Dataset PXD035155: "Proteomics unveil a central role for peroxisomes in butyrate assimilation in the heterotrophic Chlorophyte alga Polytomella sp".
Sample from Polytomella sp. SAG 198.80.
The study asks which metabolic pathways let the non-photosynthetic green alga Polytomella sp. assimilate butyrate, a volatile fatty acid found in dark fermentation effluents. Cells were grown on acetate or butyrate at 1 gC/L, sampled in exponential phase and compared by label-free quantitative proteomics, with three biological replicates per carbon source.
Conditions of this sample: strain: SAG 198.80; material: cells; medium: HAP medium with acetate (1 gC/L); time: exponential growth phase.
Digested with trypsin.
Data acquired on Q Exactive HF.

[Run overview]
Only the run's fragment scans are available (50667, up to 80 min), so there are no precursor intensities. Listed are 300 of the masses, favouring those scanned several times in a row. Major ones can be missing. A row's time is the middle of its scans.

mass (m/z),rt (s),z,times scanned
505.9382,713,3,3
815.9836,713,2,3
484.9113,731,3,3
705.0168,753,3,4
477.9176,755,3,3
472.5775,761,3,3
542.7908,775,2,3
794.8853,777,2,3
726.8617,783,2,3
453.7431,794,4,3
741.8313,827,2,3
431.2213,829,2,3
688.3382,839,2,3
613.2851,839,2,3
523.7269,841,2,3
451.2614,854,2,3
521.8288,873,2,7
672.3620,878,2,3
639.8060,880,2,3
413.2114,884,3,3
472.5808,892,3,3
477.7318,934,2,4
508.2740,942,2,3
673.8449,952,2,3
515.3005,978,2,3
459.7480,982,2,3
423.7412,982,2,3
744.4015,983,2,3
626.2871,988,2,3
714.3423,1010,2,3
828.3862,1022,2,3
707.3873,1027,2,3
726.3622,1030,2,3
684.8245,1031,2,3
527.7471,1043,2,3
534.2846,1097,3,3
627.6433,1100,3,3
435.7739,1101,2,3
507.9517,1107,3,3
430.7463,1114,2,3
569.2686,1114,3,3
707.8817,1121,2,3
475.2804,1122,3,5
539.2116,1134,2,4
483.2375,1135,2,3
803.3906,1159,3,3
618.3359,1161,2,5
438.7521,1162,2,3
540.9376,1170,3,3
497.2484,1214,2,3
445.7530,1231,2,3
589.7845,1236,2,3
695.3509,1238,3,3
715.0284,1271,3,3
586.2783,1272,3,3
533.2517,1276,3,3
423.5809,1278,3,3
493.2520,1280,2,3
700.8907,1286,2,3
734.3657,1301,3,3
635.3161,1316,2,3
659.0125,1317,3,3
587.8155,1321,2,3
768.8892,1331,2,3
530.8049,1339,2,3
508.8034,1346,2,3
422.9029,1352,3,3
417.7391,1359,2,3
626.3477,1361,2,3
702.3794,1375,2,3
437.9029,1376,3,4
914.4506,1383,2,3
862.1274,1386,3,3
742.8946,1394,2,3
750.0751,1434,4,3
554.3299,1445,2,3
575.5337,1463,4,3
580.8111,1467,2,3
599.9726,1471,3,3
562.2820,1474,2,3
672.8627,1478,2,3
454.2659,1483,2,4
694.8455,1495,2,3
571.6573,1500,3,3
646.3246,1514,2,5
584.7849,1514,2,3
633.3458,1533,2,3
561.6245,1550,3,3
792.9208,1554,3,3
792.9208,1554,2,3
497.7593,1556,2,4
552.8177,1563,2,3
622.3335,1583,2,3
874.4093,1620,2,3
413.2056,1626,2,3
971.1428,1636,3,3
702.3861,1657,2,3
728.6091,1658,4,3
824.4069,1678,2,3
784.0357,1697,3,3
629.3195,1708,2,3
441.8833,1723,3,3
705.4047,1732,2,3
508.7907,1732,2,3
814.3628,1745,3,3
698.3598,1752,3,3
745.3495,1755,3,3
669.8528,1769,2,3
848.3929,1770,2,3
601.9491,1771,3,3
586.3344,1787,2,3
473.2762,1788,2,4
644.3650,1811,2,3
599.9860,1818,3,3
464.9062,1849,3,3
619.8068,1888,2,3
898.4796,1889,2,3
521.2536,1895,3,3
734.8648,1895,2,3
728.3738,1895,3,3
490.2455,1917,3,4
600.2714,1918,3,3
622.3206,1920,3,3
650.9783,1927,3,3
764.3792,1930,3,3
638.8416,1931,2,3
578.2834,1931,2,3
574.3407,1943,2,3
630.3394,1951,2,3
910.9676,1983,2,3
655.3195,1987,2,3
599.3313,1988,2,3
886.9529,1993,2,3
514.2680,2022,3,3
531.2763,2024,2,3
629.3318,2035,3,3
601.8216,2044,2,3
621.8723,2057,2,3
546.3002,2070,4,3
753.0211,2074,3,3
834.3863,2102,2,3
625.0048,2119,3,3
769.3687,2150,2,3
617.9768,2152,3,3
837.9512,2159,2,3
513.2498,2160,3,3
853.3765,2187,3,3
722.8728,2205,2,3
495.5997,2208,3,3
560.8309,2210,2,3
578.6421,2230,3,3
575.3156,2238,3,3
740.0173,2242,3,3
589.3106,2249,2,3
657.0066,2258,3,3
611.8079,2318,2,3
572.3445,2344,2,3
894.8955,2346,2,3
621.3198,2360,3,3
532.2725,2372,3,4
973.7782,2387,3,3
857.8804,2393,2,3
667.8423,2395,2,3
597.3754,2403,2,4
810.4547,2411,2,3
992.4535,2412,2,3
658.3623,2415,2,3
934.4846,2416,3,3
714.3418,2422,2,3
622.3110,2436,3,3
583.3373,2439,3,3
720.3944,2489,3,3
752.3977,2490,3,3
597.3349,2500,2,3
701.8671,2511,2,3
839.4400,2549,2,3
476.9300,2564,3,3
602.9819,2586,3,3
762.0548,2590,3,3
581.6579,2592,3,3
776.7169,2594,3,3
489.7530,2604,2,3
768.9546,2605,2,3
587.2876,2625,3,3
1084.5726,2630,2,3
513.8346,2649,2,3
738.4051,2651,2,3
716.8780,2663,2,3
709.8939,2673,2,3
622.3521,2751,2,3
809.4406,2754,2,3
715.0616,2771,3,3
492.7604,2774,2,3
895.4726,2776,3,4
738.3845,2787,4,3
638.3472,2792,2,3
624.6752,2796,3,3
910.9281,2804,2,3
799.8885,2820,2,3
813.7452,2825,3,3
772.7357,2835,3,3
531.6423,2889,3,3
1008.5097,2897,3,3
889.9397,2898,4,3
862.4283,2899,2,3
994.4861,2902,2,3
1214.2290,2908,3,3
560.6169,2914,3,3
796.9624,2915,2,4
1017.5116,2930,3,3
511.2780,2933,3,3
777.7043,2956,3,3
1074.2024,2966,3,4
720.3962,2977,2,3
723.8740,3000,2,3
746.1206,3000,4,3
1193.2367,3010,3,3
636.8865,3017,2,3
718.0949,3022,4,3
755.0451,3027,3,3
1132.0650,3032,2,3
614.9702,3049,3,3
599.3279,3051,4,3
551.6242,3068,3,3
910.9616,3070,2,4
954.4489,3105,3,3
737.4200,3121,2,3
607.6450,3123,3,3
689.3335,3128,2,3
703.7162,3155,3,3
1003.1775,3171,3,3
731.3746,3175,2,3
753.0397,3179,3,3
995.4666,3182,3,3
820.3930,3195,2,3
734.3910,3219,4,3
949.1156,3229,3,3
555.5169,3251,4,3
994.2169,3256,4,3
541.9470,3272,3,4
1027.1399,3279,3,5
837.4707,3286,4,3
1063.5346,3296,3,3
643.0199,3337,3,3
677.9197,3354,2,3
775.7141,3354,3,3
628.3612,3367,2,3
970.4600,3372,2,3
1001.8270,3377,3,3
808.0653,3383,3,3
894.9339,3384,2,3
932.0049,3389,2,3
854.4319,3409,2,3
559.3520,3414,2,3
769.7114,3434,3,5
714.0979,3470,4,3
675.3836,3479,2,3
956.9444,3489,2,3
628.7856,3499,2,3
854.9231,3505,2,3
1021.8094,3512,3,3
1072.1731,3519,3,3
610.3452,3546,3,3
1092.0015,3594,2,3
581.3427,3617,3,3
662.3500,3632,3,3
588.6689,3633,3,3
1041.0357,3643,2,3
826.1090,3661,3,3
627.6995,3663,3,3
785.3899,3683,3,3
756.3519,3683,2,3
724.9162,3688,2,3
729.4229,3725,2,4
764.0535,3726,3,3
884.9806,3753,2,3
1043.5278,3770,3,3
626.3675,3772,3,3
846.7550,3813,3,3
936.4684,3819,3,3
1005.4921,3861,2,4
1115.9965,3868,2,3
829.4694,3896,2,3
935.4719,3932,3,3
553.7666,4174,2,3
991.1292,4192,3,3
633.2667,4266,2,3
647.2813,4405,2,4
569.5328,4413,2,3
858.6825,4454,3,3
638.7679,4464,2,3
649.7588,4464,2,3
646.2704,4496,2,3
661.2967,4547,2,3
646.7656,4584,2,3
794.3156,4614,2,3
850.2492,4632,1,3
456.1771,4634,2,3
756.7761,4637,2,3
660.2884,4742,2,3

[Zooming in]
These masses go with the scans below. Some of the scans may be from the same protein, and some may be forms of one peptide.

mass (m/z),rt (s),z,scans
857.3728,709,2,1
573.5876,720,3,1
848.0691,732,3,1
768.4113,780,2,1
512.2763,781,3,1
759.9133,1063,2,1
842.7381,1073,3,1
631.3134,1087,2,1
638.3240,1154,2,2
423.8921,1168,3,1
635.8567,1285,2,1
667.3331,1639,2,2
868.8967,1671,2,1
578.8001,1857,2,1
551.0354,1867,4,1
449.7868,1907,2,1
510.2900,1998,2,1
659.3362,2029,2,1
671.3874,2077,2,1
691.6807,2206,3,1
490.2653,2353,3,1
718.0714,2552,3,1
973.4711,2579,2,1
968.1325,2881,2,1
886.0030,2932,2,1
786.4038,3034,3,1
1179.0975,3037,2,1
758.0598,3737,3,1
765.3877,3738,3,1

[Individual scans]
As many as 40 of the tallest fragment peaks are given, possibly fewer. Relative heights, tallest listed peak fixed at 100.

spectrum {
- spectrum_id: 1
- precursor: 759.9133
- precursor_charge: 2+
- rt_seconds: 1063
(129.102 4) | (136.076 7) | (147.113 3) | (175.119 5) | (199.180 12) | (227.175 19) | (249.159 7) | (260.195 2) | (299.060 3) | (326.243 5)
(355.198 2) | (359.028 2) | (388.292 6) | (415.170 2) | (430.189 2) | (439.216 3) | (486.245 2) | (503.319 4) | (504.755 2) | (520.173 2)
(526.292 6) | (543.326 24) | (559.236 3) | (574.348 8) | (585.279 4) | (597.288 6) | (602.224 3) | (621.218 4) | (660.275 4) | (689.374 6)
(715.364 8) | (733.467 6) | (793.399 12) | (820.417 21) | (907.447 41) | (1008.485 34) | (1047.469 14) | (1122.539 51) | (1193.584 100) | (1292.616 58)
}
Explained peaks:
ion	m/z
y1 +K	147.113
y2 +I	260.195
y3 +K	388.292
y4 +D	503.319
y5 +A	574.348
y6 +D	689.374
y7 +M	820.417
y8 +S	907.447
y9 +T	1008.485
y9(2+)	504.755
y10 +N	1122.539
y11 +A	1193.584
y11(2+)	597.288
b2 +IL	227.175
b3 +V	326.243
y1-H2O	129.102
a2	199.180
int(DADK)	430.189
Rank 1: ILVANTSMDADKIK
Certainty: very high, 99%
From: CCT-beta (PPAR00522_LOCUS9450, A0A7S0UYV1, Polytomella parva)

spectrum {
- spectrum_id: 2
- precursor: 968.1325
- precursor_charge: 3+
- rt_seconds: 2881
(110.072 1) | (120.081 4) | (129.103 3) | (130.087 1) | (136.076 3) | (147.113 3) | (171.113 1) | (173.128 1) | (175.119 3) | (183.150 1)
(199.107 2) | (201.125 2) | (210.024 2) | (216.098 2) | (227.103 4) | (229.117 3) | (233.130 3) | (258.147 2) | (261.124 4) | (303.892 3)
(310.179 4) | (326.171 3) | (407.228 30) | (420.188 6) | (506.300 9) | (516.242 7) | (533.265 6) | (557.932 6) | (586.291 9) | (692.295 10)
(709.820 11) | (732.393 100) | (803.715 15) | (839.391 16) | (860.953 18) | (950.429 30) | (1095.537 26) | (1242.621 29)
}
Explained peaks: no assignments
Rank 1: not identified

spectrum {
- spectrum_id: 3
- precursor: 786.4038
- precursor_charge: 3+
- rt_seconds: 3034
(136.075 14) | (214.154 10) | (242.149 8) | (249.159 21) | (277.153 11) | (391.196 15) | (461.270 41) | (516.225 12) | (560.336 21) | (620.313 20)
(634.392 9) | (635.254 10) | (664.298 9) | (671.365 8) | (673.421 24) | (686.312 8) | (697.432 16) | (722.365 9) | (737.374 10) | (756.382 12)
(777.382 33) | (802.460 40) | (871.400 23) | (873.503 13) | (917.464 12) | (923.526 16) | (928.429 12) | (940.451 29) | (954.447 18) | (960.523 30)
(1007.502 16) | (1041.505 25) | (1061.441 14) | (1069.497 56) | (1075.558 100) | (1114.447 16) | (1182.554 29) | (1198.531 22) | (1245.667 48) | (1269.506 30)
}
Explained peaks:
ion	m/z
y4	461.270
y5 +V	560.336
y6 +L	673.421
y7 +E	802.460
y8 +A	873.503
y9 +S	960.523
y10 +D	1075.558
y12 +GL	1245.667
b2 +QL	242.149
b9	1041.505
b6-H2O	634.392
a2	214.154
int(PSIIC[Carbamidomethyl]D)	686.312
Rank 1: QLPSIIC[Carbamidomethyl]DNAGLDSAELVSNLK
Certainty: high, 90%
From: CCT-beta (PPAR00522_LOCUS9450, A0A7S0UYV1, Polytomella parva)

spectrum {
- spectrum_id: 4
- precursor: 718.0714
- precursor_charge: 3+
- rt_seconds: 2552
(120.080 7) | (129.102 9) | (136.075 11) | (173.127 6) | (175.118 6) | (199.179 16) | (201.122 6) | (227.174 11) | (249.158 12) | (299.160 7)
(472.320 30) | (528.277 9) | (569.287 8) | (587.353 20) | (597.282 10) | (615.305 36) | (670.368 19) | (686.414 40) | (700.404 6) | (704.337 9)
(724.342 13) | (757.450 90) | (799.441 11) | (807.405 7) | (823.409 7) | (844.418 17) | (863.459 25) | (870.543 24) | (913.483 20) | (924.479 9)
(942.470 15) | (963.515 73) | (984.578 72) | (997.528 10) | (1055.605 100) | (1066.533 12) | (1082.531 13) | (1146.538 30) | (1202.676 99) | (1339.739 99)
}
Explained peaks:
ion	m/z
y1 +R	175.118
y4 +AIL	472.320
y5 +D	587.353
y6 +V	686.414
y7 +A	757.450
y8 +L	870.543
y9 +N	984.578
y10 +A	1055.605
y11 +F	1202.676
y12 +H	1339.739
y12(2+)	670.368
y15(2+) +EKE	863.459
y17(2+) +TV	963.515
b2 +IL	227.174
b17-NH3(2+)	924.479
a2	199.179
int(TV-CO)	173.127
int(TV)	201.122
immonium F	120.080
Rank 1: ILTVEKEHFANLAVDAILR
Certainty: very high, 99%
From: CCT-beta (PPAR00522_LOCUS9450, A0A7S0UYV1, Polytomella parva)

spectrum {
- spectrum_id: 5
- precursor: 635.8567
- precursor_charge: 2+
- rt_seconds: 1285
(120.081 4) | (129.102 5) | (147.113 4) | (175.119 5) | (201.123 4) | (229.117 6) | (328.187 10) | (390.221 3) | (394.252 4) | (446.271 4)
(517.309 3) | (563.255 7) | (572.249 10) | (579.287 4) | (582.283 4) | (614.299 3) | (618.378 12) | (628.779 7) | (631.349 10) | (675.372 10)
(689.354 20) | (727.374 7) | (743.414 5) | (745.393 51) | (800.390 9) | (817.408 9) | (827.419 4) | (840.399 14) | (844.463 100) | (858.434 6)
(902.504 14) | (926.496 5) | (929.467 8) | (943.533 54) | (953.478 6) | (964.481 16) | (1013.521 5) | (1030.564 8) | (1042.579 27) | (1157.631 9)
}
Explained peaks:
ion	m/z
y1 +R	175.119
y4 +GIT	446.271
y5 +A	517.309
y6 +N	631.349
y7 +N	745.393
y8 +V	844.463
y9 +V	943.533
y11 +DV	1157.631
b2 +LD	229.117
b3 +V	328.187
y9-NH3	926.496
a2	201.123
Rank 1: LDVVVNNAGITR
Certainty: very high, 99%
From: 3-oxoacyl-[acyl-carrier-protein] reductase (A6XGT9, Polytomella parva)

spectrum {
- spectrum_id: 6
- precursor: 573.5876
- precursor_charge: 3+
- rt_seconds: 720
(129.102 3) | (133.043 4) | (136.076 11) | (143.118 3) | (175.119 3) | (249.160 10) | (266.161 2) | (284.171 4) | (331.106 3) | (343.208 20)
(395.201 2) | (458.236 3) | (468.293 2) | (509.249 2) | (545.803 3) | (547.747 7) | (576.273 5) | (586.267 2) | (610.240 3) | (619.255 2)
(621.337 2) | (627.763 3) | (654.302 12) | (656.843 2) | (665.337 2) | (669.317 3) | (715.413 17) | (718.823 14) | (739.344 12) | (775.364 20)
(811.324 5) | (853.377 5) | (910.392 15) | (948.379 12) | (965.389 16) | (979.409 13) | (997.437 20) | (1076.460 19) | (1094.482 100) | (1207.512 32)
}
Explained peaks:
ion	m/z
y2 +HK	284.171
y4 +YE	576.273
y5 +Y	739.344
y6 +N	853.377
y7 +G	910.392
y8 +S	997.437
y9 +P	1094.482
y9(2+)	547.747
y10(2+) +C[Carbamidomethyl]	627.763
y1-H2O	129.102
y2-H2O	266.161
y3-H2O	395.201
y8-H2O	979.409
y9-H2O	1076.460
y10-NH3(2+)	619.255
a2	249.160
immonium C(cam)	133.043
immonium Y	136.076
Rank 1: LYSTC[Carbamidomethyl]PSGNYYEHK
Certainty: very high, 99%
From: Uncharacterized protein (PPAR00522_LOCUS9227, A0A7S0YF17, Polytomella parva)

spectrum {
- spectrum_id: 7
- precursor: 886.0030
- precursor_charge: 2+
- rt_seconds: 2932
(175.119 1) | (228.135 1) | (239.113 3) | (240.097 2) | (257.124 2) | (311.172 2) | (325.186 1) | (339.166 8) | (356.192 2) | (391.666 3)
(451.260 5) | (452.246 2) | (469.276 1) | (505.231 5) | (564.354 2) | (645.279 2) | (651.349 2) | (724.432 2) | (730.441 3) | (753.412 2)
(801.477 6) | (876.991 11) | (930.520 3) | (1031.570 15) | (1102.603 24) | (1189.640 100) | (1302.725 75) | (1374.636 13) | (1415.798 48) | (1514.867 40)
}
Explained peaks:
ion	m/z
y1 +R	175.119
y6	730.441
y7 +A	801.477
y8 +E	930.520
y9 +T	1031.570
y10 +A	1102.603
y11 +S	1189.640
y12 +L	1302.725
y13 +L	1415.798
y14 +V	1514.867
b2 +QQ	257.124
b3 +V	356.192
b4 +L	469.276
b2-H2O	239.113
b2-NH3	240.097
b3-NH3	339.166
b4-H2O	451.260
b4-NH3	452.246
b5-H2O	564.354
precursor-H2O(2+)	876.991
int(QV)	228.135
Rank 1: QQVLLSATEASEIILR
Certainty: very high, 99%
From: CCT-beta (PPAR00522_LOCUS9450, A0A7S0UYV1, Polytomella parva)

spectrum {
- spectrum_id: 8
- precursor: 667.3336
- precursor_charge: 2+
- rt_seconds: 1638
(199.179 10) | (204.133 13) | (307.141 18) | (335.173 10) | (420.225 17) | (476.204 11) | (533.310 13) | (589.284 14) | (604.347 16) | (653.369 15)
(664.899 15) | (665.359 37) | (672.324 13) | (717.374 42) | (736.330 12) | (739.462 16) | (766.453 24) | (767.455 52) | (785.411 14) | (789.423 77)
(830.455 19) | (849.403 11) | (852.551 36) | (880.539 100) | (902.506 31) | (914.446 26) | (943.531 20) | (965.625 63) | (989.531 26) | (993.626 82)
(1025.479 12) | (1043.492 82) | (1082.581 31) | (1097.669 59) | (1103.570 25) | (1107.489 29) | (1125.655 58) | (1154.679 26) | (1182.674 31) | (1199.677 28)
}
Explained peaks:
ion	m/z
y4	476.204
y5 +I	589.284
y6 +M[Oxidation]	736.330
y7 +I	849.403
y9 +EE	1107.489
y6-CH4SO	672.324
y7-CH4SO	785.411
y8-CH4SO	914.446
y9-CH4SO	1043.492
a2	199.179
Rank 1: LIEEIM[Oxidation]IGEDR
Certainty: high, 90%
From: CCT-beta (PPAR00522_LOCUS9450, A0A7S0UYV1, Polytomella parva)

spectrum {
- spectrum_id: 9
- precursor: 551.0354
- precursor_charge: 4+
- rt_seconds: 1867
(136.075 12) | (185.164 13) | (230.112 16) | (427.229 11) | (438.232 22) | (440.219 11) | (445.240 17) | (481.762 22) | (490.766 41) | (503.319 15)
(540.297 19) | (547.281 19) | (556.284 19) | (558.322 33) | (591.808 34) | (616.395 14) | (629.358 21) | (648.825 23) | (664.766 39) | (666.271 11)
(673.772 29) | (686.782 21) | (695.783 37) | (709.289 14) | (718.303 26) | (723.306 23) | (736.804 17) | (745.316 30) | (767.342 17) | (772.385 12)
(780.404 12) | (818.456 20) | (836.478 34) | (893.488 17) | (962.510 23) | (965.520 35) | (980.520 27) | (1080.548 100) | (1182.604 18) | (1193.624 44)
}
Explained peaks:
ion	m/z
y4	503.319
y5 +I	616.395
y7 +GY	836.478
y8 +E	965.520
y9 +D	1080.548
y10 +L	1193.624
b5	445.240
b6 +L	558.322
b7 +A	629.358
y7-H2O	818.456
b5-H2O	427.229
immonium Y	136.075
Rank 1: KTGGTLAESYLDEGYILDKK
Certainty: high, 90%
From: CCT-beta (PPAR00522_LOCUS9450, A0A7S0UYV1, Polytomella parva)

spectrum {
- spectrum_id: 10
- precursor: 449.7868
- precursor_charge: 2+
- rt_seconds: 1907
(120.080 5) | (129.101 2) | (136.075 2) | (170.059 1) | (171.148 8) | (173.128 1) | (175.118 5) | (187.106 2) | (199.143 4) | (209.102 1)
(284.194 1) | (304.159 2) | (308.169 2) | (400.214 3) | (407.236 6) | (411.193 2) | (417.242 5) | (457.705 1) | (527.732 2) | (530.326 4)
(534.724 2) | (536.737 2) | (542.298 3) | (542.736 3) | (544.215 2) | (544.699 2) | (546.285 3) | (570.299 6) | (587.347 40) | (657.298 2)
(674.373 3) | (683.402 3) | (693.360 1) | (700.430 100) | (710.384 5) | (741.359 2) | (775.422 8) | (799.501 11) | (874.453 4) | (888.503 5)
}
Explained peaks:
ion	m/z
y1 +R	175.118
y2 +E	304.159
y3 +L	417.242
y4 +I	530.326
y5 +G	587.347
y6 +L	700.430
y7 +V	799.501
b2 +VV	199.143
y3-NH3	400.214
y6-NH3	683.402
a2	171.148
int(LGI)	284.194
Rank 1: VVLGILER
Certainty: very high, 99%
From: Translation initiation factor eIF2B subunit alpha (PPAR00522_LOCUS6467, A0A7S0YAX7, Polytomella parva)

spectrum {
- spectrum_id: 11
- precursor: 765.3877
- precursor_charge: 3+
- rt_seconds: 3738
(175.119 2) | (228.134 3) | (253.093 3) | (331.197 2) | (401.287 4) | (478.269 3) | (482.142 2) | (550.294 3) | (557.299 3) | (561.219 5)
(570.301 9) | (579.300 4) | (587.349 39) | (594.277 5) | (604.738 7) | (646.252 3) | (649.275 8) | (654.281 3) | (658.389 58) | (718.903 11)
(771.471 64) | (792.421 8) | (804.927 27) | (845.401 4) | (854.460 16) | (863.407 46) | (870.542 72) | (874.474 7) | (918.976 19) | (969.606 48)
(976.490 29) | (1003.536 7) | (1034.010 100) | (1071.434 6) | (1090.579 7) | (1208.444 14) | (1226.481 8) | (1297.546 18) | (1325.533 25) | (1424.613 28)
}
Explained peaks:
ion	m/z
y1 +R	175.119
y3 +LL	401.287
y5 +GE	587.349
y6 +A	658.389
y7 +L	771.471
y8 +V	870.542
y9 +V	969.606
y16(2+)	804.927
y17(2+) +V	854.460
y18(2+) +E	918.976
y19(2+) +D	976.490
y20(2+) +D	1034.010
b2 +VQ	228.134
b12	1226.481
b13 +V	1325.533
b14 +V	1424.613
b12-H2O	1208.444
a13	1297.546
Rank 1: VQDDEVGDGTTSVVVLAGELLR + a sodium ion in place of a proton (+21.982 Da) (site open)
Certainty: high, 90%
From: CCT-beta (PPAR00522_LOCUS9450, A0A7S0UYV1, Polytomella parva)

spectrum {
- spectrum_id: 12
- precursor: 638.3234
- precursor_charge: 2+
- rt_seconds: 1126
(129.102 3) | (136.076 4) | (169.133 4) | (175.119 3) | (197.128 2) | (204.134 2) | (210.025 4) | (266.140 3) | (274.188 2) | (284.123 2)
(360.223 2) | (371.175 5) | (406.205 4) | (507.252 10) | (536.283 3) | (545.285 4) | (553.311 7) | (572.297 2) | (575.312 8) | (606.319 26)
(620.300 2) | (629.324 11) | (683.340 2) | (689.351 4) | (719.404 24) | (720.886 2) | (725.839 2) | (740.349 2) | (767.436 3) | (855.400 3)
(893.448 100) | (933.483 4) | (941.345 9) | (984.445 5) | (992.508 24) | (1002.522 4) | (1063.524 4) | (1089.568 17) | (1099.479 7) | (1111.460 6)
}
Explained peaks:
ion	m/z
y1 +R	175.119
y4 +GSS	406.205
y5 +T	507.252
y6 +V	606.319
y7 +I	719.404
y8 +C[Propionamide]	893.448
y9 +V	992.508
y10 +P	1089.568
y10(2+)	545.285
b3 +DAP	284.123
y10-H2O(2+)	536.283
y11-NH3(2+)	572.297
precursor-H2O(2+)	629.324
int(PV-CO)	169.133
int(PV)	197.128
int(PVC[Propionamide])	371.175
Rank 1: DAPVC[Propionamide]IVTGSSR
Certainty: high, 90%
From: 3-oxoacyl-[acyl-carrier-protein] reductase (A6XGT9, Polytomella parva)

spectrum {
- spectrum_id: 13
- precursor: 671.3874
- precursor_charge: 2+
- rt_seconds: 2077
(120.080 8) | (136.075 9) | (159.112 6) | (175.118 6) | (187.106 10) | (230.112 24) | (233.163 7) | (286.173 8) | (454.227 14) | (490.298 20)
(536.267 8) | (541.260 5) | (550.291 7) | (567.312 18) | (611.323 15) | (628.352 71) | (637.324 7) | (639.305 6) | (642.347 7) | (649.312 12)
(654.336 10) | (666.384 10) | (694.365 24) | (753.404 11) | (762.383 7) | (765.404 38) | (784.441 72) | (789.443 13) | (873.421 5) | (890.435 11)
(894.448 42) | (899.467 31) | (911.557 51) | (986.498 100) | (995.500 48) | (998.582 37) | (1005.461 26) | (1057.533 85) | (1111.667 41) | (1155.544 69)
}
Explained peaks:
ion	m/z
y8	911.557
y9 +S	998.582
y10 +L	1111.667
b2 +TQ	230.112
Rank 1: TQLSPLNEIVVK isolated at M+1
Certainty: low, 50%
From: Translation initiation factor eIF2B subunit alpha (PPAR00522_LOCUS6467, A0A7S0YAX7, Polytomella parva), if the peptide is right

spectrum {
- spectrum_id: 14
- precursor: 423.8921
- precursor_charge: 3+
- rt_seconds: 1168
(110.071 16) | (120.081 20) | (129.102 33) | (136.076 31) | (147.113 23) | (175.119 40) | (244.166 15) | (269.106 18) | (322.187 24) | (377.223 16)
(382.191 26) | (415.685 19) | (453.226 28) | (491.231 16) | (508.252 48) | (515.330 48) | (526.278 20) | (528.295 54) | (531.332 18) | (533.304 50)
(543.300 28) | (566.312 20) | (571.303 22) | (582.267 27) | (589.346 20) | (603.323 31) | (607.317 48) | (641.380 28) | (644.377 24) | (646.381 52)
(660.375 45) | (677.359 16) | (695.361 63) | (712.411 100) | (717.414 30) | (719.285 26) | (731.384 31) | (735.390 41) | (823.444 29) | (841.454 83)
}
Explained peaks:
ion	m/z
y1 +K	147.113
y4 +HMI	528.295
y5 +I	641.380
y6 +A	712.411
y7 +E	841.454
y1-H2O	129.102
y7-H2O	823.444
y9-NH3(2+)	526.278
int(AIH)	322.187
int(IHM)	382.191
int(AIHM)	453.226
immonium H	110.071
Rank 1: GSGNLEAIHMIK
Certainty: high, 90%
From: CCT-beta (PPAR00522_LOCUS9450, A0A7S0UYV1, Polytomella parva)

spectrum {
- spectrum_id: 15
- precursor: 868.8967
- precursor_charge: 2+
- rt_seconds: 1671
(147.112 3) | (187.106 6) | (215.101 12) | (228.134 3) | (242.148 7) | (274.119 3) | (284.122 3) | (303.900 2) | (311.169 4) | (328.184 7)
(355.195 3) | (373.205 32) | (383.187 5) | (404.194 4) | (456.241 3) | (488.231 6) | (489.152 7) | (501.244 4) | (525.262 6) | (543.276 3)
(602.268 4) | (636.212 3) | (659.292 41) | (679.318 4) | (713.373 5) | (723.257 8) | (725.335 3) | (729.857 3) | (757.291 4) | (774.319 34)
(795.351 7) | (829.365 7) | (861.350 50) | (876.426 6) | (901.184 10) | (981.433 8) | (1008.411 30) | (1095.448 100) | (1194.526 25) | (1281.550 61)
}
Explained peaks:
ion	m/z
y1 +K	147.112
y3 +PE	373.205
y4 +D	488.231
y5 +N	602.268
y6 +G	659.292
y7 +N[Deamidated]	774.319
y8 +S	861.350
y9 +F	1008.411
y10 +S	1095.448
y11 +V	1194.526
y12 +S	1281.550
b2 +DV	215.101
b3 +L	328.184
b4 +Q	456.241
b5 +S	543.276
y3-H2O	355.195
y7-NH3	757.291
b5-H2O	525.262
a2	187.106
int(LQ)	242.148
Rank 1: DVLQSVSFSN[Deamidated]GNDPEK
Certainty: very high, 98%
From: CCT-beta (PPAR00522_LOCUS9450, A0A7S0UYV1, Polytomella parva)

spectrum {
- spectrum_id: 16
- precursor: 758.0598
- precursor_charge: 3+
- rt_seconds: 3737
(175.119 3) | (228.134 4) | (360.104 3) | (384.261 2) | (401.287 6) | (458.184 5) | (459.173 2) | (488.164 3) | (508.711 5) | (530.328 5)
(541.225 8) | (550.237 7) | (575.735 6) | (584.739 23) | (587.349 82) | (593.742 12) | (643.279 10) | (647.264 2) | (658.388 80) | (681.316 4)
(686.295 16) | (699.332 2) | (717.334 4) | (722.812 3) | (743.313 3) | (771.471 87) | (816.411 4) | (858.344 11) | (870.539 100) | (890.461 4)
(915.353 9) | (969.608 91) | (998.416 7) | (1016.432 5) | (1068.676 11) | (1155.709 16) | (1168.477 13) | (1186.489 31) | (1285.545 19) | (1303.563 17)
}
Relative to scan 11, this peptide measures about 21.98 Da lighter. Recurring here: that scan's b2, y1, y3, y5, y6, y7, y8 and y9. Shifted by that mass: scan 11's b13 to 1303.563.
Explained peaks:
ion	m/z
y1 +R	175.119
y3 +LL	401.287
y4 +E	530.328
y5 +G	587.349
y6 +A	658.388
y7 +L	771.471
y8 +V	870.539
y9 +V	969.608
y10 +V	1068.676
y11 +S	1155.709
b2 +VQ	228.134
b4 +DD	458.184
b6 +EV	686.295
b7 +G	743.313
b8 +D	858.344
b13	1303.563
y3-NH3	384.261
b10-H2O	998.416
b12-H2O	1186.489
b13-H2O	1285.545
int(DDE)	360.104
int(DDEV)	459.173
int(QDDE)	488.164
Rank 1: VQDDEVGDGTTSVVVLAGELLR
Certainty: very high, 99%
From: CCT-beta (PPAR00522_LOCUS9450, A0A7S0UYV1, Polytomella parva)

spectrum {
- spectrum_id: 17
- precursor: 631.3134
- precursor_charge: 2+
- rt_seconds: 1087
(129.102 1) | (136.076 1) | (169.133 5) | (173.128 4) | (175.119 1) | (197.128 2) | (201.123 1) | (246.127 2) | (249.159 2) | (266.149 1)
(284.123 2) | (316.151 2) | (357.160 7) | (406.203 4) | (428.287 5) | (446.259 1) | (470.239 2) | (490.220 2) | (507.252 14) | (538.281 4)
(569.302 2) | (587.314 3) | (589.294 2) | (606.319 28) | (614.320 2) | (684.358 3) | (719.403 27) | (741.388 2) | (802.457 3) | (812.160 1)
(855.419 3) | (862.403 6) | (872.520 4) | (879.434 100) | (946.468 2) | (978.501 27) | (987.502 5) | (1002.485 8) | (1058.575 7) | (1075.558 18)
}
Against scan 12, this peptide measures about 14.02 Da lighter. Recurring here: scan 12's b3, y1, y4, y5, y6 and y7. Shifted by that mass, divided by the ion's charge: scan 12's y8 to 879.434, y9 to 978.501, y10 to 1075.558, y10(2+) to 538.281.
Explained peaks:
ion	m/z
y1 +R	175.119
y4 +GSS	406.203
y5 +T	507.252
y6 +V	606.319
y7 +I	719.403
y8 +C[Carbamidomethyl]	879.434
y9 +V	978.501
y10 +P	1075.558
y10(2+)	538.281
b3 +DAP	284.123
y5-NH3	490.220
y6-NH3	589.294
y8-NH3	862.403
int(PV-CO)	169.133
int(VT-CO)	173.128
int(PV)	197.128
int(VT)	201.123
int(PVC[Carbamidomethyl])	357.160
int(PVC[Carbamidomethyl]I)	470.239
Rank 1: DAPVC[Carbamidomethyl]IVTGSSR
Certainty: very high, 99%
From: 3-oxoacyl-[acyl-carrier-protein] reductase (A6XGT9, Polytomella parva)

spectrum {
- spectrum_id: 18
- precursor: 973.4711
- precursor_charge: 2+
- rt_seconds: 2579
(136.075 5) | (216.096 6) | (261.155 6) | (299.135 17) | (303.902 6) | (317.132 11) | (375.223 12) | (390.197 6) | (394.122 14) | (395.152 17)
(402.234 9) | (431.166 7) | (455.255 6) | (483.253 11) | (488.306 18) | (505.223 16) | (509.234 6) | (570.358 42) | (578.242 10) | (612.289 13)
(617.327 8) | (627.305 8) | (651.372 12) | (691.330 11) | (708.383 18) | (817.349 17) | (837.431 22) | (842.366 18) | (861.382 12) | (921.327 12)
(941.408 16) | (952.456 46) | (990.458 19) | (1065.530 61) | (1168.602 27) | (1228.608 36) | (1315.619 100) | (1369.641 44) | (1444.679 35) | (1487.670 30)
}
Explained peaks:
ion	m/z
y3 +LDK	375.223
y4 +I	488.306
y5 +Y	651.372
y6 +G	708.383
y7 +E	837.431
y8 +D	952.456
y9 +L	1065.530
y10 +Y	1228.608
y11 +S	1315.619
y12 +E	1444.679
b3 +TGG	216.096
b4-H2O	299.135
b6-H2O	483.253
b7-H2O	612.289
immonium Y	136.075
Rank 1: TGGTLAESYLDEGYILDK isolated at M+1
Certainty: very high, 99%
From: CCT-beta (PPAR00522_LOCUS9450, A0A7S0UYV1, Polytomella parva)

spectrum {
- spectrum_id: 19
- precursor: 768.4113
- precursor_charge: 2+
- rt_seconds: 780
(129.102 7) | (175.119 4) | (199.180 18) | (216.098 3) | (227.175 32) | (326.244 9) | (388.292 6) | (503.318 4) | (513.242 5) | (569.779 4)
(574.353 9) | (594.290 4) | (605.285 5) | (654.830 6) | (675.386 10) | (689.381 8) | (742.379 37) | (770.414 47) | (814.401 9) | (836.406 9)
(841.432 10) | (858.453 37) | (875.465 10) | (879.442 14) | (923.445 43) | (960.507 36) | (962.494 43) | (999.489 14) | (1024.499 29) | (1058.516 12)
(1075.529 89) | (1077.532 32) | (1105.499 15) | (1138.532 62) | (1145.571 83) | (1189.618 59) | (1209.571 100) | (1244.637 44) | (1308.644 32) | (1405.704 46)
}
Explained peaks:
ion	m/z
y3 +KIK	388.292
y4 +D	503.318
y5 +A	574.353
y6 +D	689.381
y7 +M[Oxidation]	836.406
y8 +S	923.445
y9 +T	1024.499
y10 +N	1138.532
y10(2+)	569.779
y11 +A	1209.571
y11(2+)	605.285
y12 +V	1308.644
y12(2+)	654.830
b2 +IL	227.175
b3 +V	326.244
y1-H2O	129.102
y11-CH4SO	1145.571
a2	199.180
Rank 1: ILVANTSM[Oxidation]DADKIK isolated at M+1
Certainty: very high, 99%
From: CCT-beta (PPAR00522_LOCUS9450, A0A7S0UYV1, Polytomella parva)

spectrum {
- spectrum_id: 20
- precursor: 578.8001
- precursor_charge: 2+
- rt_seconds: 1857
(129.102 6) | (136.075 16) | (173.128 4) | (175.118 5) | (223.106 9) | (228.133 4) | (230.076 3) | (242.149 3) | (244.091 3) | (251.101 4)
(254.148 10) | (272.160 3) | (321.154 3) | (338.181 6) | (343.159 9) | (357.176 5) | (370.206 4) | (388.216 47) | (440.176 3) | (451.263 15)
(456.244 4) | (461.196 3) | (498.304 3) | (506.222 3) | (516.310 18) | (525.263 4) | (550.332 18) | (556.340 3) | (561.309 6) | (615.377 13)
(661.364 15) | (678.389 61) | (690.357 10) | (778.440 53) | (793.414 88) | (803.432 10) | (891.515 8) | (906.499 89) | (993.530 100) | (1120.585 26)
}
Explained peaks:
ion	m/z
y1 +R	175.118
y2 +Y	338.181
y3 +I	451.263
y4 +V	550.332
y5 +Q	678.389
y6 +D	793.414
y7 +L	906.499
y8 +S	993.530
b2 +YS	251.101
y2-NH3	321.154
y5-NH3	661.364
b4-H2O	461.196
a2	223.106
int(QV)	228.133
int(DQ)	244.091
int(DQV)	343.159
int(LDQ)	357.176
int(LDQV)	456.244
immonium Y	136.075
Rank 1: YSLDQVIYR
Certainty: very high, 99%
From: Tryptophan synthase beta chain-like PALP domain-containing protein (PPAR00522_LOCUS4656, A0A7S0UTX5, Polytomella parva)

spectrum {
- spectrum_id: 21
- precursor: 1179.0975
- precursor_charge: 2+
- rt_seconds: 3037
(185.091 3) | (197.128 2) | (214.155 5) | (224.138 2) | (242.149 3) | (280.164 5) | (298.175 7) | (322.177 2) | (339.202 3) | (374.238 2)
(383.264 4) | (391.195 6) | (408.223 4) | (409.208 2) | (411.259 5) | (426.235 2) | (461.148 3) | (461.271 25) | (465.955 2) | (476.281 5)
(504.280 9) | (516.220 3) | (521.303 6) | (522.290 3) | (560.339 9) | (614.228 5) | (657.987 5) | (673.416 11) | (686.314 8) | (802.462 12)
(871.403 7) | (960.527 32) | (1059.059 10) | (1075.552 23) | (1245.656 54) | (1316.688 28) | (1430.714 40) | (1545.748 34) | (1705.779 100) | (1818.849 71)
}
The same neutral mass as scan 3, at another charge and at about the same time. Shared peaks include scan 3's b2, y4, y5, y6, y7, y9, y10 and y12.
Explained peaks:
ion	m/z
y3 +NLK	374.238
y4 +S	461.271
y5 +V	560.339
y6 +L	673.416
y7 +E	802.462
y9 +SA	960.527
y10 +D	1075.552
y12 +GL	1245.656
y13 +A	1316.688
y14 +N	1430.714
y15 +D	1545.748
y16 +C[Carbamidomethyl]	1705.779
y17 +I	1818.849
b2 +QL	242.149
b3 +P	339.202
b4 +S	426.235
b2-H2O	224.138
b3-NH3	322.177
b4-H2O	408.223
b4-NH3	409.208
b5-H2O	521.303
b5-NH3	522.290
a2	214.155
int(PS)	185.091
int(LPS-H2O)	280.164
int(LPS)	298.175
int(LPSI)	411.259
int(PSIIC[Carbamidomethyl]D)	686.314
Rank 1: QLPSIIC[Carbamidomethyl]DNAGLDSAELVSNLK
Certainty: very high, 99%
From: CCT-beta (PPAR00522_LOCUS9450, A0A7S0UYV1, Polytomella parva)

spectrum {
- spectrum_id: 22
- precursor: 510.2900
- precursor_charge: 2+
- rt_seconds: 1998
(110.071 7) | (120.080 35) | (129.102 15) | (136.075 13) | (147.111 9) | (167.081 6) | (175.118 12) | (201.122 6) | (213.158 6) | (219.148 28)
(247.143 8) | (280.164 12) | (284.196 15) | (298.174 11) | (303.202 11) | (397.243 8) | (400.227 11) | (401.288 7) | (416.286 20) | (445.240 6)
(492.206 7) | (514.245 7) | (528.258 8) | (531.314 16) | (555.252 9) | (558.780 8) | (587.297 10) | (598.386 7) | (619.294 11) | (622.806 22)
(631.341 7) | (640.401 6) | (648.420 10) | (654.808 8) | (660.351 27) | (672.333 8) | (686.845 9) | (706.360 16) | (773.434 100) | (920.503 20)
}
Explained peaks:
ion	m/z
y1 +K	147.111
y3 +GV	303.202
y4 +I	416.286
y5 +D	531.314
y6 +E	660.351
y7 +L	773.434
y8 +F	920.503
b2 +VF	247.143
y1-H2O	129.102
a2	219.148
immonium F	120.080
Rank 1: VFLEDIGVK
Certainty: very high, 99%
From: Uncharacterized protein (PPAR00522_LOCUS11489, A0A7S0V233, Polytomella parva)

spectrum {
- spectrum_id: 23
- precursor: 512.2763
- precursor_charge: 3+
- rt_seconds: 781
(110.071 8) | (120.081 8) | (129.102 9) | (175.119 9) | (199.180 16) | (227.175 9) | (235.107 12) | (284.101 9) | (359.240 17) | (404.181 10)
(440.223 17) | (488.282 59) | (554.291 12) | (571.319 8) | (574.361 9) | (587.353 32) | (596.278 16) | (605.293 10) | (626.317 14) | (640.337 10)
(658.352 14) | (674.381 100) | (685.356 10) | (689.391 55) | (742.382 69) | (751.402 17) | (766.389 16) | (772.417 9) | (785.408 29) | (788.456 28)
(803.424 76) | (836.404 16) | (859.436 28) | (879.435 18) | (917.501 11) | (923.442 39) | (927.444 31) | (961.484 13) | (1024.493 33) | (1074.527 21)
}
Relative to scan 1, this peptide measures about 16.00 Da heavier. The peaks in common include that scan's b2, y5 and y6. Moved by the same mass, divided by the ion's charge: scan 1's y7 to 836.404, y8 to 923.442, y9 to 1024.493, y11(2+) to 605.293.
Explained peaks:
ion	m/z
y5	574.361
y6 +D	689.391
y7 +M[Oxidation]	836.404
y8 +S	923.442
y9 +T	1024.493
y11(2+) +AN	605.293
b2 +IL	227.175
b9	961.484
y1-H2O	129.102
y7-CH4SO	772.417
y11-H2O(2+)	596.278
a2	199.180
Rank 1: ILVANTSM[Oxidation]DADKIK
Certainty: very high, 99%
From: CCT-beta (PPAR00522_LOCUS9450, A0A7S0UYV1, Polytomella parva)

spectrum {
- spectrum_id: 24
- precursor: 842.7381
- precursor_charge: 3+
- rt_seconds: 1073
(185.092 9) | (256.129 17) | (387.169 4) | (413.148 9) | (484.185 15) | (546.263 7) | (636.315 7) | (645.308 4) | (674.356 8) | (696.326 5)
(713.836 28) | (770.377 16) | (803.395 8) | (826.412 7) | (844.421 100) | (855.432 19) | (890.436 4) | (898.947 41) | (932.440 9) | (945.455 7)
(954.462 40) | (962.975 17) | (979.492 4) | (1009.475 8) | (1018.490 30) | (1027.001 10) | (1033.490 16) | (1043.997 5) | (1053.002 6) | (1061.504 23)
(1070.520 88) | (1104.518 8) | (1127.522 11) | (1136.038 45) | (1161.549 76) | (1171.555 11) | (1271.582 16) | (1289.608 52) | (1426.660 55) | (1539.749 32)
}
Explained peaks:
ion	m/z
y5	546.263
y6 +K	674.356
y7 +E	803.395
y8 +E	932.440
y9 +T	1033.490
y10 +A	1104.518
y11 +G	1161.549
y12 +Q	1289.608
y12(2+)	645.308
y13 +H	1426.660
y13(2+)	713.836
y14 +L	1539.749
y14(2+)	770.377
y16(2+) +GI	855.432
y17(2+) +S	898.947
y18(2+) +Q	962.975
y19(2+) +Q	1027.001
y20(2+) +S	1070.520
y21(2+) +M	1136.038
y22(2+) +A	1171.555
b2 +[Acetyl]-AA	185.092
b3 +A	256.129
b4 +M	387.169
y17-NH3(2+)	890.436
y18-NH3(2+)	954.462
y19-NH3(2+)	1018.490
y21-NH3(2+)	1127.522
Rank 1: [Acetyl]-AAAMSQQSGILHQGATEEKGENAR
Certainty: very high, 99%
From: CCT-beta (PPAR00522_LOCUS9450, A0A7S0UYV1, Polytomella parva)

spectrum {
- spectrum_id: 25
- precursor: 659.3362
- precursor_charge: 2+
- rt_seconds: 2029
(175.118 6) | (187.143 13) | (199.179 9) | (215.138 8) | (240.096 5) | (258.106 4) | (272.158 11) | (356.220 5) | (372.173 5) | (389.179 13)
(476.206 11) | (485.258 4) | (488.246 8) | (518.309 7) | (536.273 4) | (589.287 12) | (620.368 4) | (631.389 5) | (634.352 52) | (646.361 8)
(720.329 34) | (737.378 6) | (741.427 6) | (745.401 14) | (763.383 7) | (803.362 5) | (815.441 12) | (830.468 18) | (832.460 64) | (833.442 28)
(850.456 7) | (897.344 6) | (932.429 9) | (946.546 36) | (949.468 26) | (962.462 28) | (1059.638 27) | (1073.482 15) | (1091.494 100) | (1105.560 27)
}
Against scan 8, this peptide measures about 15.99 Da lighter. The peaks in common include that scan's y4 and y5. Shifted by that mass: that scan's y6 to 720.329, y9 to 1091.494.
Explained peaks:
ion	m/z
y1 +R	175.118
y4 +GED	476.206
y5 +I	589.287
y6 +M	720.329
y8 +EI	962.462
y9 +E	1091.494
b3 +LIE	356.220
b4 +E	485.258
y9-H2O	1073.482
a2	199.179
int(IEE)	372.173
Rank 1: LIEEIMIGEDR
Certainty: very high, 99%
From: CCT-beta (PPAR00522_LOCUS9450, A0A7S0UYV1, Polytomella parva)

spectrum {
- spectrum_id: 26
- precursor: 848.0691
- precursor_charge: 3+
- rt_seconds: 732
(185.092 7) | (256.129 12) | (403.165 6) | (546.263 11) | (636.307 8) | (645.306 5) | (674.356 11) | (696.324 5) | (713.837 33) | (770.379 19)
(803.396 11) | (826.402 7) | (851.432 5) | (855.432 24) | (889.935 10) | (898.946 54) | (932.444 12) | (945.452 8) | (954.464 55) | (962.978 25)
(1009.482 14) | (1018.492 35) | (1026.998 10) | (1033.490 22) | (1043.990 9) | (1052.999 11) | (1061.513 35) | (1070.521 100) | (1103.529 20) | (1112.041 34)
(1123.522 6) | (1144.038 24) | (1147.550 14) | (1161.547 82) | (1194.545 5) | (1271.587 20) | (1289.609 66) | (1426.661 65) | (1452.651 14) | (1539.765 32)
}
Against scan 24, the neutral mass is about 15.99 Da heavier. Shared peaks include that scan's y13, y13(2+), y14(2+), y16(2+), y17(2+), y18(2+), y19(2+) and y20(2+). Moved by the same mass, divided by the ion's charge: scan 24's b4 to 403.165, y21(2+) to 1144.038.
Explained peaks:
ion	m/z
y5	546.263
y6 +K	674.356
y7 +E	803.396
y8 +E	932.444
y9 +T	1033.490
y11 +GA	1161.547
y12 +Q	1289.609
y12(2+)	645.306
y13 +H	1426.661
y13(2+)	713.837
y14(2+) +L	770.379
y16(2+) +GI	855.432
y17(2+) +S	898.946
y18(2+) +Q	962.978
y19(2+) +Q	1026.998
y20(2+) +S	1070.521
y21(2+) +M[Oxidation]	1144.038
b2 +[Acetyl]-AA	185.092
b3 +A	256.129
b4 +M[Oxidation]	403.165
y12-H2O	1271.587
y12-H2O(2+)	636.307
y17-H2O(2+)	889.935
y18-NH3(2+)	954.464
y20-H2O(2+)	1061.513
y21-CH4SO(2+)	1112.041
Rank 1: [Acetyl]-AAAM[Oxidation]SQQSGILHQGATEEKGENAR
Certainty: very high, 99%
From: CCT-beta (PPAR00522_LOCUS9450, A0A7S0UYV1, Polytomella parva)

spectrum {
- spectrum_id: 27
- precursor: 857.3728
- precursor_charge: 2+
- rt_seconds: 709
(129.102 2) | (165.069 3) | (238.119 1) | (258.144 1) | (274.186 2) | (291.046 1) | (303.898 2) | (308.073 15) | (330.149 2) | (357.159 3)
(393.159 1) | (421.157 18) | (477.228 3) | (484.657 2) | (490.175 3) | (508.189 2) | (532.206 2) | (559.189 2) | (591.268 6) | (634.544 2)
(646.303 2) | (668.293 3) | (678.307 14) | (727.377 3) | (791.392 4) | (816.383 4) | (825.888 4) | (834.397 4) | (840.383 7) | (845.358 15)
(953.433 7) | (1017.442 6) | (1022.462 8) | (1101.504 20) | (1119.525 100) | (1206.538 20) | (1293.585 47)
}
Explained peaks: no assignments
Rank 1: no peptide assigned

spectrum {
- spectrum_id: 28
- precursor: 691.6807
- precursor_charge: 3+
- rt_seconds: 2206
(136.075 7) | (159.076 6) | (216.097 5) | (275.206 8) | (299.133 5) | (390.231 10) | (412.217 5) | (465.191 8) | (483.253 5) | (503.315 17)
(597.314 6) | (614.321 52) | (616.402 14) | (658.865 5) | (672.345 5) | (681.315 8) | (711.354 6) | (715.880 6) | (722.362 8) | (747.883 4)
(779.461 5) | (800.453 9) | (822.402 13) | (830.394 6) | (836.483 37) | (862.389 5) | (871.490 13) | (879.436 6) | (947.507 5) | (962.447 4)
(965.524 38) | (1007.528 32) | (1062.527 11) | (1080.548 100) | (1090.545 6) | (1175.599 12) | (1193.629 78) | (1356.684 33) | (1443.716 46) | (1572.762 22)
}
Compared with scan 9, the neutral mass is about 128.09 Da lighter. The peaks in common include that scan's y4, y5, y7, y8, y9 and y10.
Explained peaks:
ion	m/z
y2 +KK	275.206
y3 +D	390.231
y4 +L	503.315
y5 +I	616.402
y6 +Y	779.461
y7 +G	836.483
y8 +E	965.524
y9 +D	1080.548
y10 +L	1193.629
y10(2+)	597.314
y11 +Y	1356.684
y12 +S	1443.716
y12(2+)	722.362
y13 +E	1572.762
y14(2+) +A	822.402
b2 +TG	159.076
b3 +G	216.097
y8-H2O	947.507
y9-H2O	1062.527
b4-H2O	299.133
b5-H2O	412.217
b6-H2O	483.253
b9-H2O	862.389
immonium Y	136.075
Rank 1: TGGTLAESYLDEGYILDKK
Certainty: very high, 99%
From: CCT-beta (PPAR00522_LOCUS9450, A0A7S0UYV1, Polytomella parva)

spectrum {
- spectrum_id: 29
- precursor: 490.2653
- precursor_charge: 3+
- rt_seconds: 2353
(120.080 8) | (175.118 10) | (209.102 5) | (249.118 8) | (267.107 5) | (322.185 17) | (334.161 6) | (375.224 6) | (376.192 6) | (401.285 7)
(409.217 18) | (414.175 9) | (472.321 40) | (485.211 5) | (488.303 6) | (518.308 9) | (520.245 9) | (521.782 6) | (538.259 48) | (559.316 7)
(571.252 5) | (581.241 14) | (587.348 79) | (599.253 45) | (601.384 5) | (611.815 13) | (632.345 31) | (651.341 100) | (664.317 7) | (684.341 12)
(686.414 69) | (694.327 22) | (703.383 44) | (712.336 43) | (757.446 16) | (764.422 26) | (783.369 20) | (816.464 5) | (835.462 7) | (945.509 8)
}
Compared with scan 4, the neutral mass is about 683.42 Da lighter. Recurring here: that scan's y1, y4, y5, y6 and y7.
Explained peaks:
ion	m/z
y1 +R	175.118
y3 +IL	401.285
y4 +A	472.321
y5 +D	587.348
y6 +V	686.414
y7 +A	757.446
b2 +EH	267.107
b3 +F	414.175
b4 +A	485.211
b5 +N	599.253
b6 +L	712.336
b7 +A	783.369
b5-H2O	581.241
b6-H2O	694.327
a6	684.341
immonium F	120.080
Rank 1: EHFANLAVDAILR
Certainty: very high, 99%
From: CCT-beta (PPAR00522_LOCUS9450, A0A7S0UYV1, Polytomella parva)
Another precursor seems to contribute: AHLPVNALLEFSR (3+), giving b2 209.102, b3 322.185, y3 409.217, b5 518.308, y4 538.259, b6 632.345, y5 651.341, b7 703.383, y6 764.422, b8 816.464, y7 835.462

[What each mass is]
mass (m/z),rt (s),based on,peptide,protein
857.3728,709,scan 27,not assigned,-
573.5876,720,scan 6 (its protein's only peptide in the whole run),LYSTC[Carbamidomethyl]PSGNYYEHK,Uncharacterized protein (A0A7S0YF17) (rests on one peptide)
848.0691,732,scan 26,[Acetyl]-AAAM[Oxidation]SQQSGILHQGATEEKGENAR,CCT-beta (A0A7S0UYV1)
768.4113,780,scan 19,ILVANTSM[Oxidation]DADKIK isolated at M+1,CCT-beta (A0A7S0UYV1)
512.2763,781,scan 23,ILVANTSM[Oxidation]DADKIK,CCT-beta (A0A7S0UYV1)
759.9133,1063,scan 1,ILVANTSMDADKIK,CCT-beta (A0A7S0UYV1)
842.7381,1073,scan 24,[Acetyl]-AAAMSQQSGILHQGATEEKGENAR,CCT-beta (A0A7S0UYV1)
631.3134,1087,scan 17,DAPVC[Carbamidomethyl]IVTGSSR,3-oxoacyl-[acyl-carrier-protein] reductase (A6XGT9)
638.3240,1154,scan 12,DAPVC[Propionamide]IVTGSSR,3-oxoacyl-[acyl-carrier-protein] reductase (A6XGT9)
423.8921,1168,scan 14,GSGNLEAIHMIK,CCT-beta (A0A7S0UYV1)
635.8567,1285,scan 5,LDVVVNNAGITR,3-oxoacyl-[acyl-carrier-protein] reductase (A6XGT9)
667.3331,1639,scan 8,LIEEIM[Oxidation]IGEDR,CCT-beta (A0A7S0UYV1)
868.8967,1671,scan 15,DVLQSVSFSN[Deamidated]GNDPEK,CCT-beta (A0A7S0UYV1)
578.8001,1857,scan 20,YSLDQVIYR,Tryptophan synthase beta chain-like PALP domain-containing protein (A0A7S0UTX5)
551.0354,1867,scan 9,KTGGTLAESYLDEGYILDKK,CCT-beta (A0A7S0UYV1)
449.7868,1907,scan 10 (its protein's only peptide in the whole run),VVLGILER,Translation initiation factor eIF2B subunit alpha (A0A7S0YAX7) (rests on one peptide)
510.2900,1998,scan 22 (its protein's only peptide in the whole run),VFLEDIGVK,Uncharacterized protein (A0A7S0V233) (rests on one peptide)
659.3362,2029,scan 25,LIEEIMIGEDR,CCT-beta (A0A7S0UYV1)
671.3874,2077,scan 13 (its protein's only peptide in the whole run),TQLSPLNEIVVK isolated at M+1 (only a guess),"Translation initiation factor eIF2B subunit alpha (A0A7S0YAX7), if the peptide is right (rests on one peptide)"
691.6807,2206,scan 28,TGGTLAESYLDEGYILDKK,CCT-beta (A0A7S0UYV1)
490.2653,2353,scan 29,EHFANLAVDAILR,CCT-beta (A0A7S0UYV1)
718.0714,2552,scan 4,ILTVEKEHFANLAVDAILR,CCT-beta (A0A7S0UYV1)
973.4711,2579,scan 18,TGGTLAESYLDEGYILDK isolated at M+1,CCT-beta (A0A7S0UYV1)
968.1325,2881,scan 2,not assigned,-
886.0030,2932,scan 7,QQVLLSATEASEIILR,CCT-beta (A0A7S0UYV1)
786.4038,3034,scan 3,QLPSIIC[Carbamidomethyl]DNAGLDSAELVSNLK,CCT-beta (A0A7S0UYV1)
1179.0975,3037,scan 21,QLPSIIC[Carbamidomethyl]DNAGLDSAELVSNLK,CCT-beta (A0A7S0UYV1)
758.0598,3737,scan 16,VQDDEVGDGTTSVVVLAGELLR,CCT-beta (A0A7S0UYV1)
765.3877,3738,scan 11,VQDDEVGDGTTSVVVLAGELLR + a sodium ion in place of a proton (+21.982 Da) (site open),CCT-beta (A0A7S0UYV1)

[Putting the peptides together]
- Scans 1, 3, 4, 7, 8, 9, 11, 14, 15, 16, 18, 19, 21, 23, 24, 25, 26, 28 and 29: 13 peptides of CCT-beta (PPAR00522_LOCUS9450, A0A7S0UYV1, Polytomella parva). These scans cover residues 2-25, 90-111, 139-154, 171-189, 192-223, 237-250, 348-358, 445-466 and 502-517 of its 530 residues.
- Scans 5, 12 and 17: 2 peptides of 3-oxoacyl-[acyl-carrier-protein] reductase (A6XGT9, Polytomella parva). These scans cover residues 37-48 and 117-128 of its 223 residues.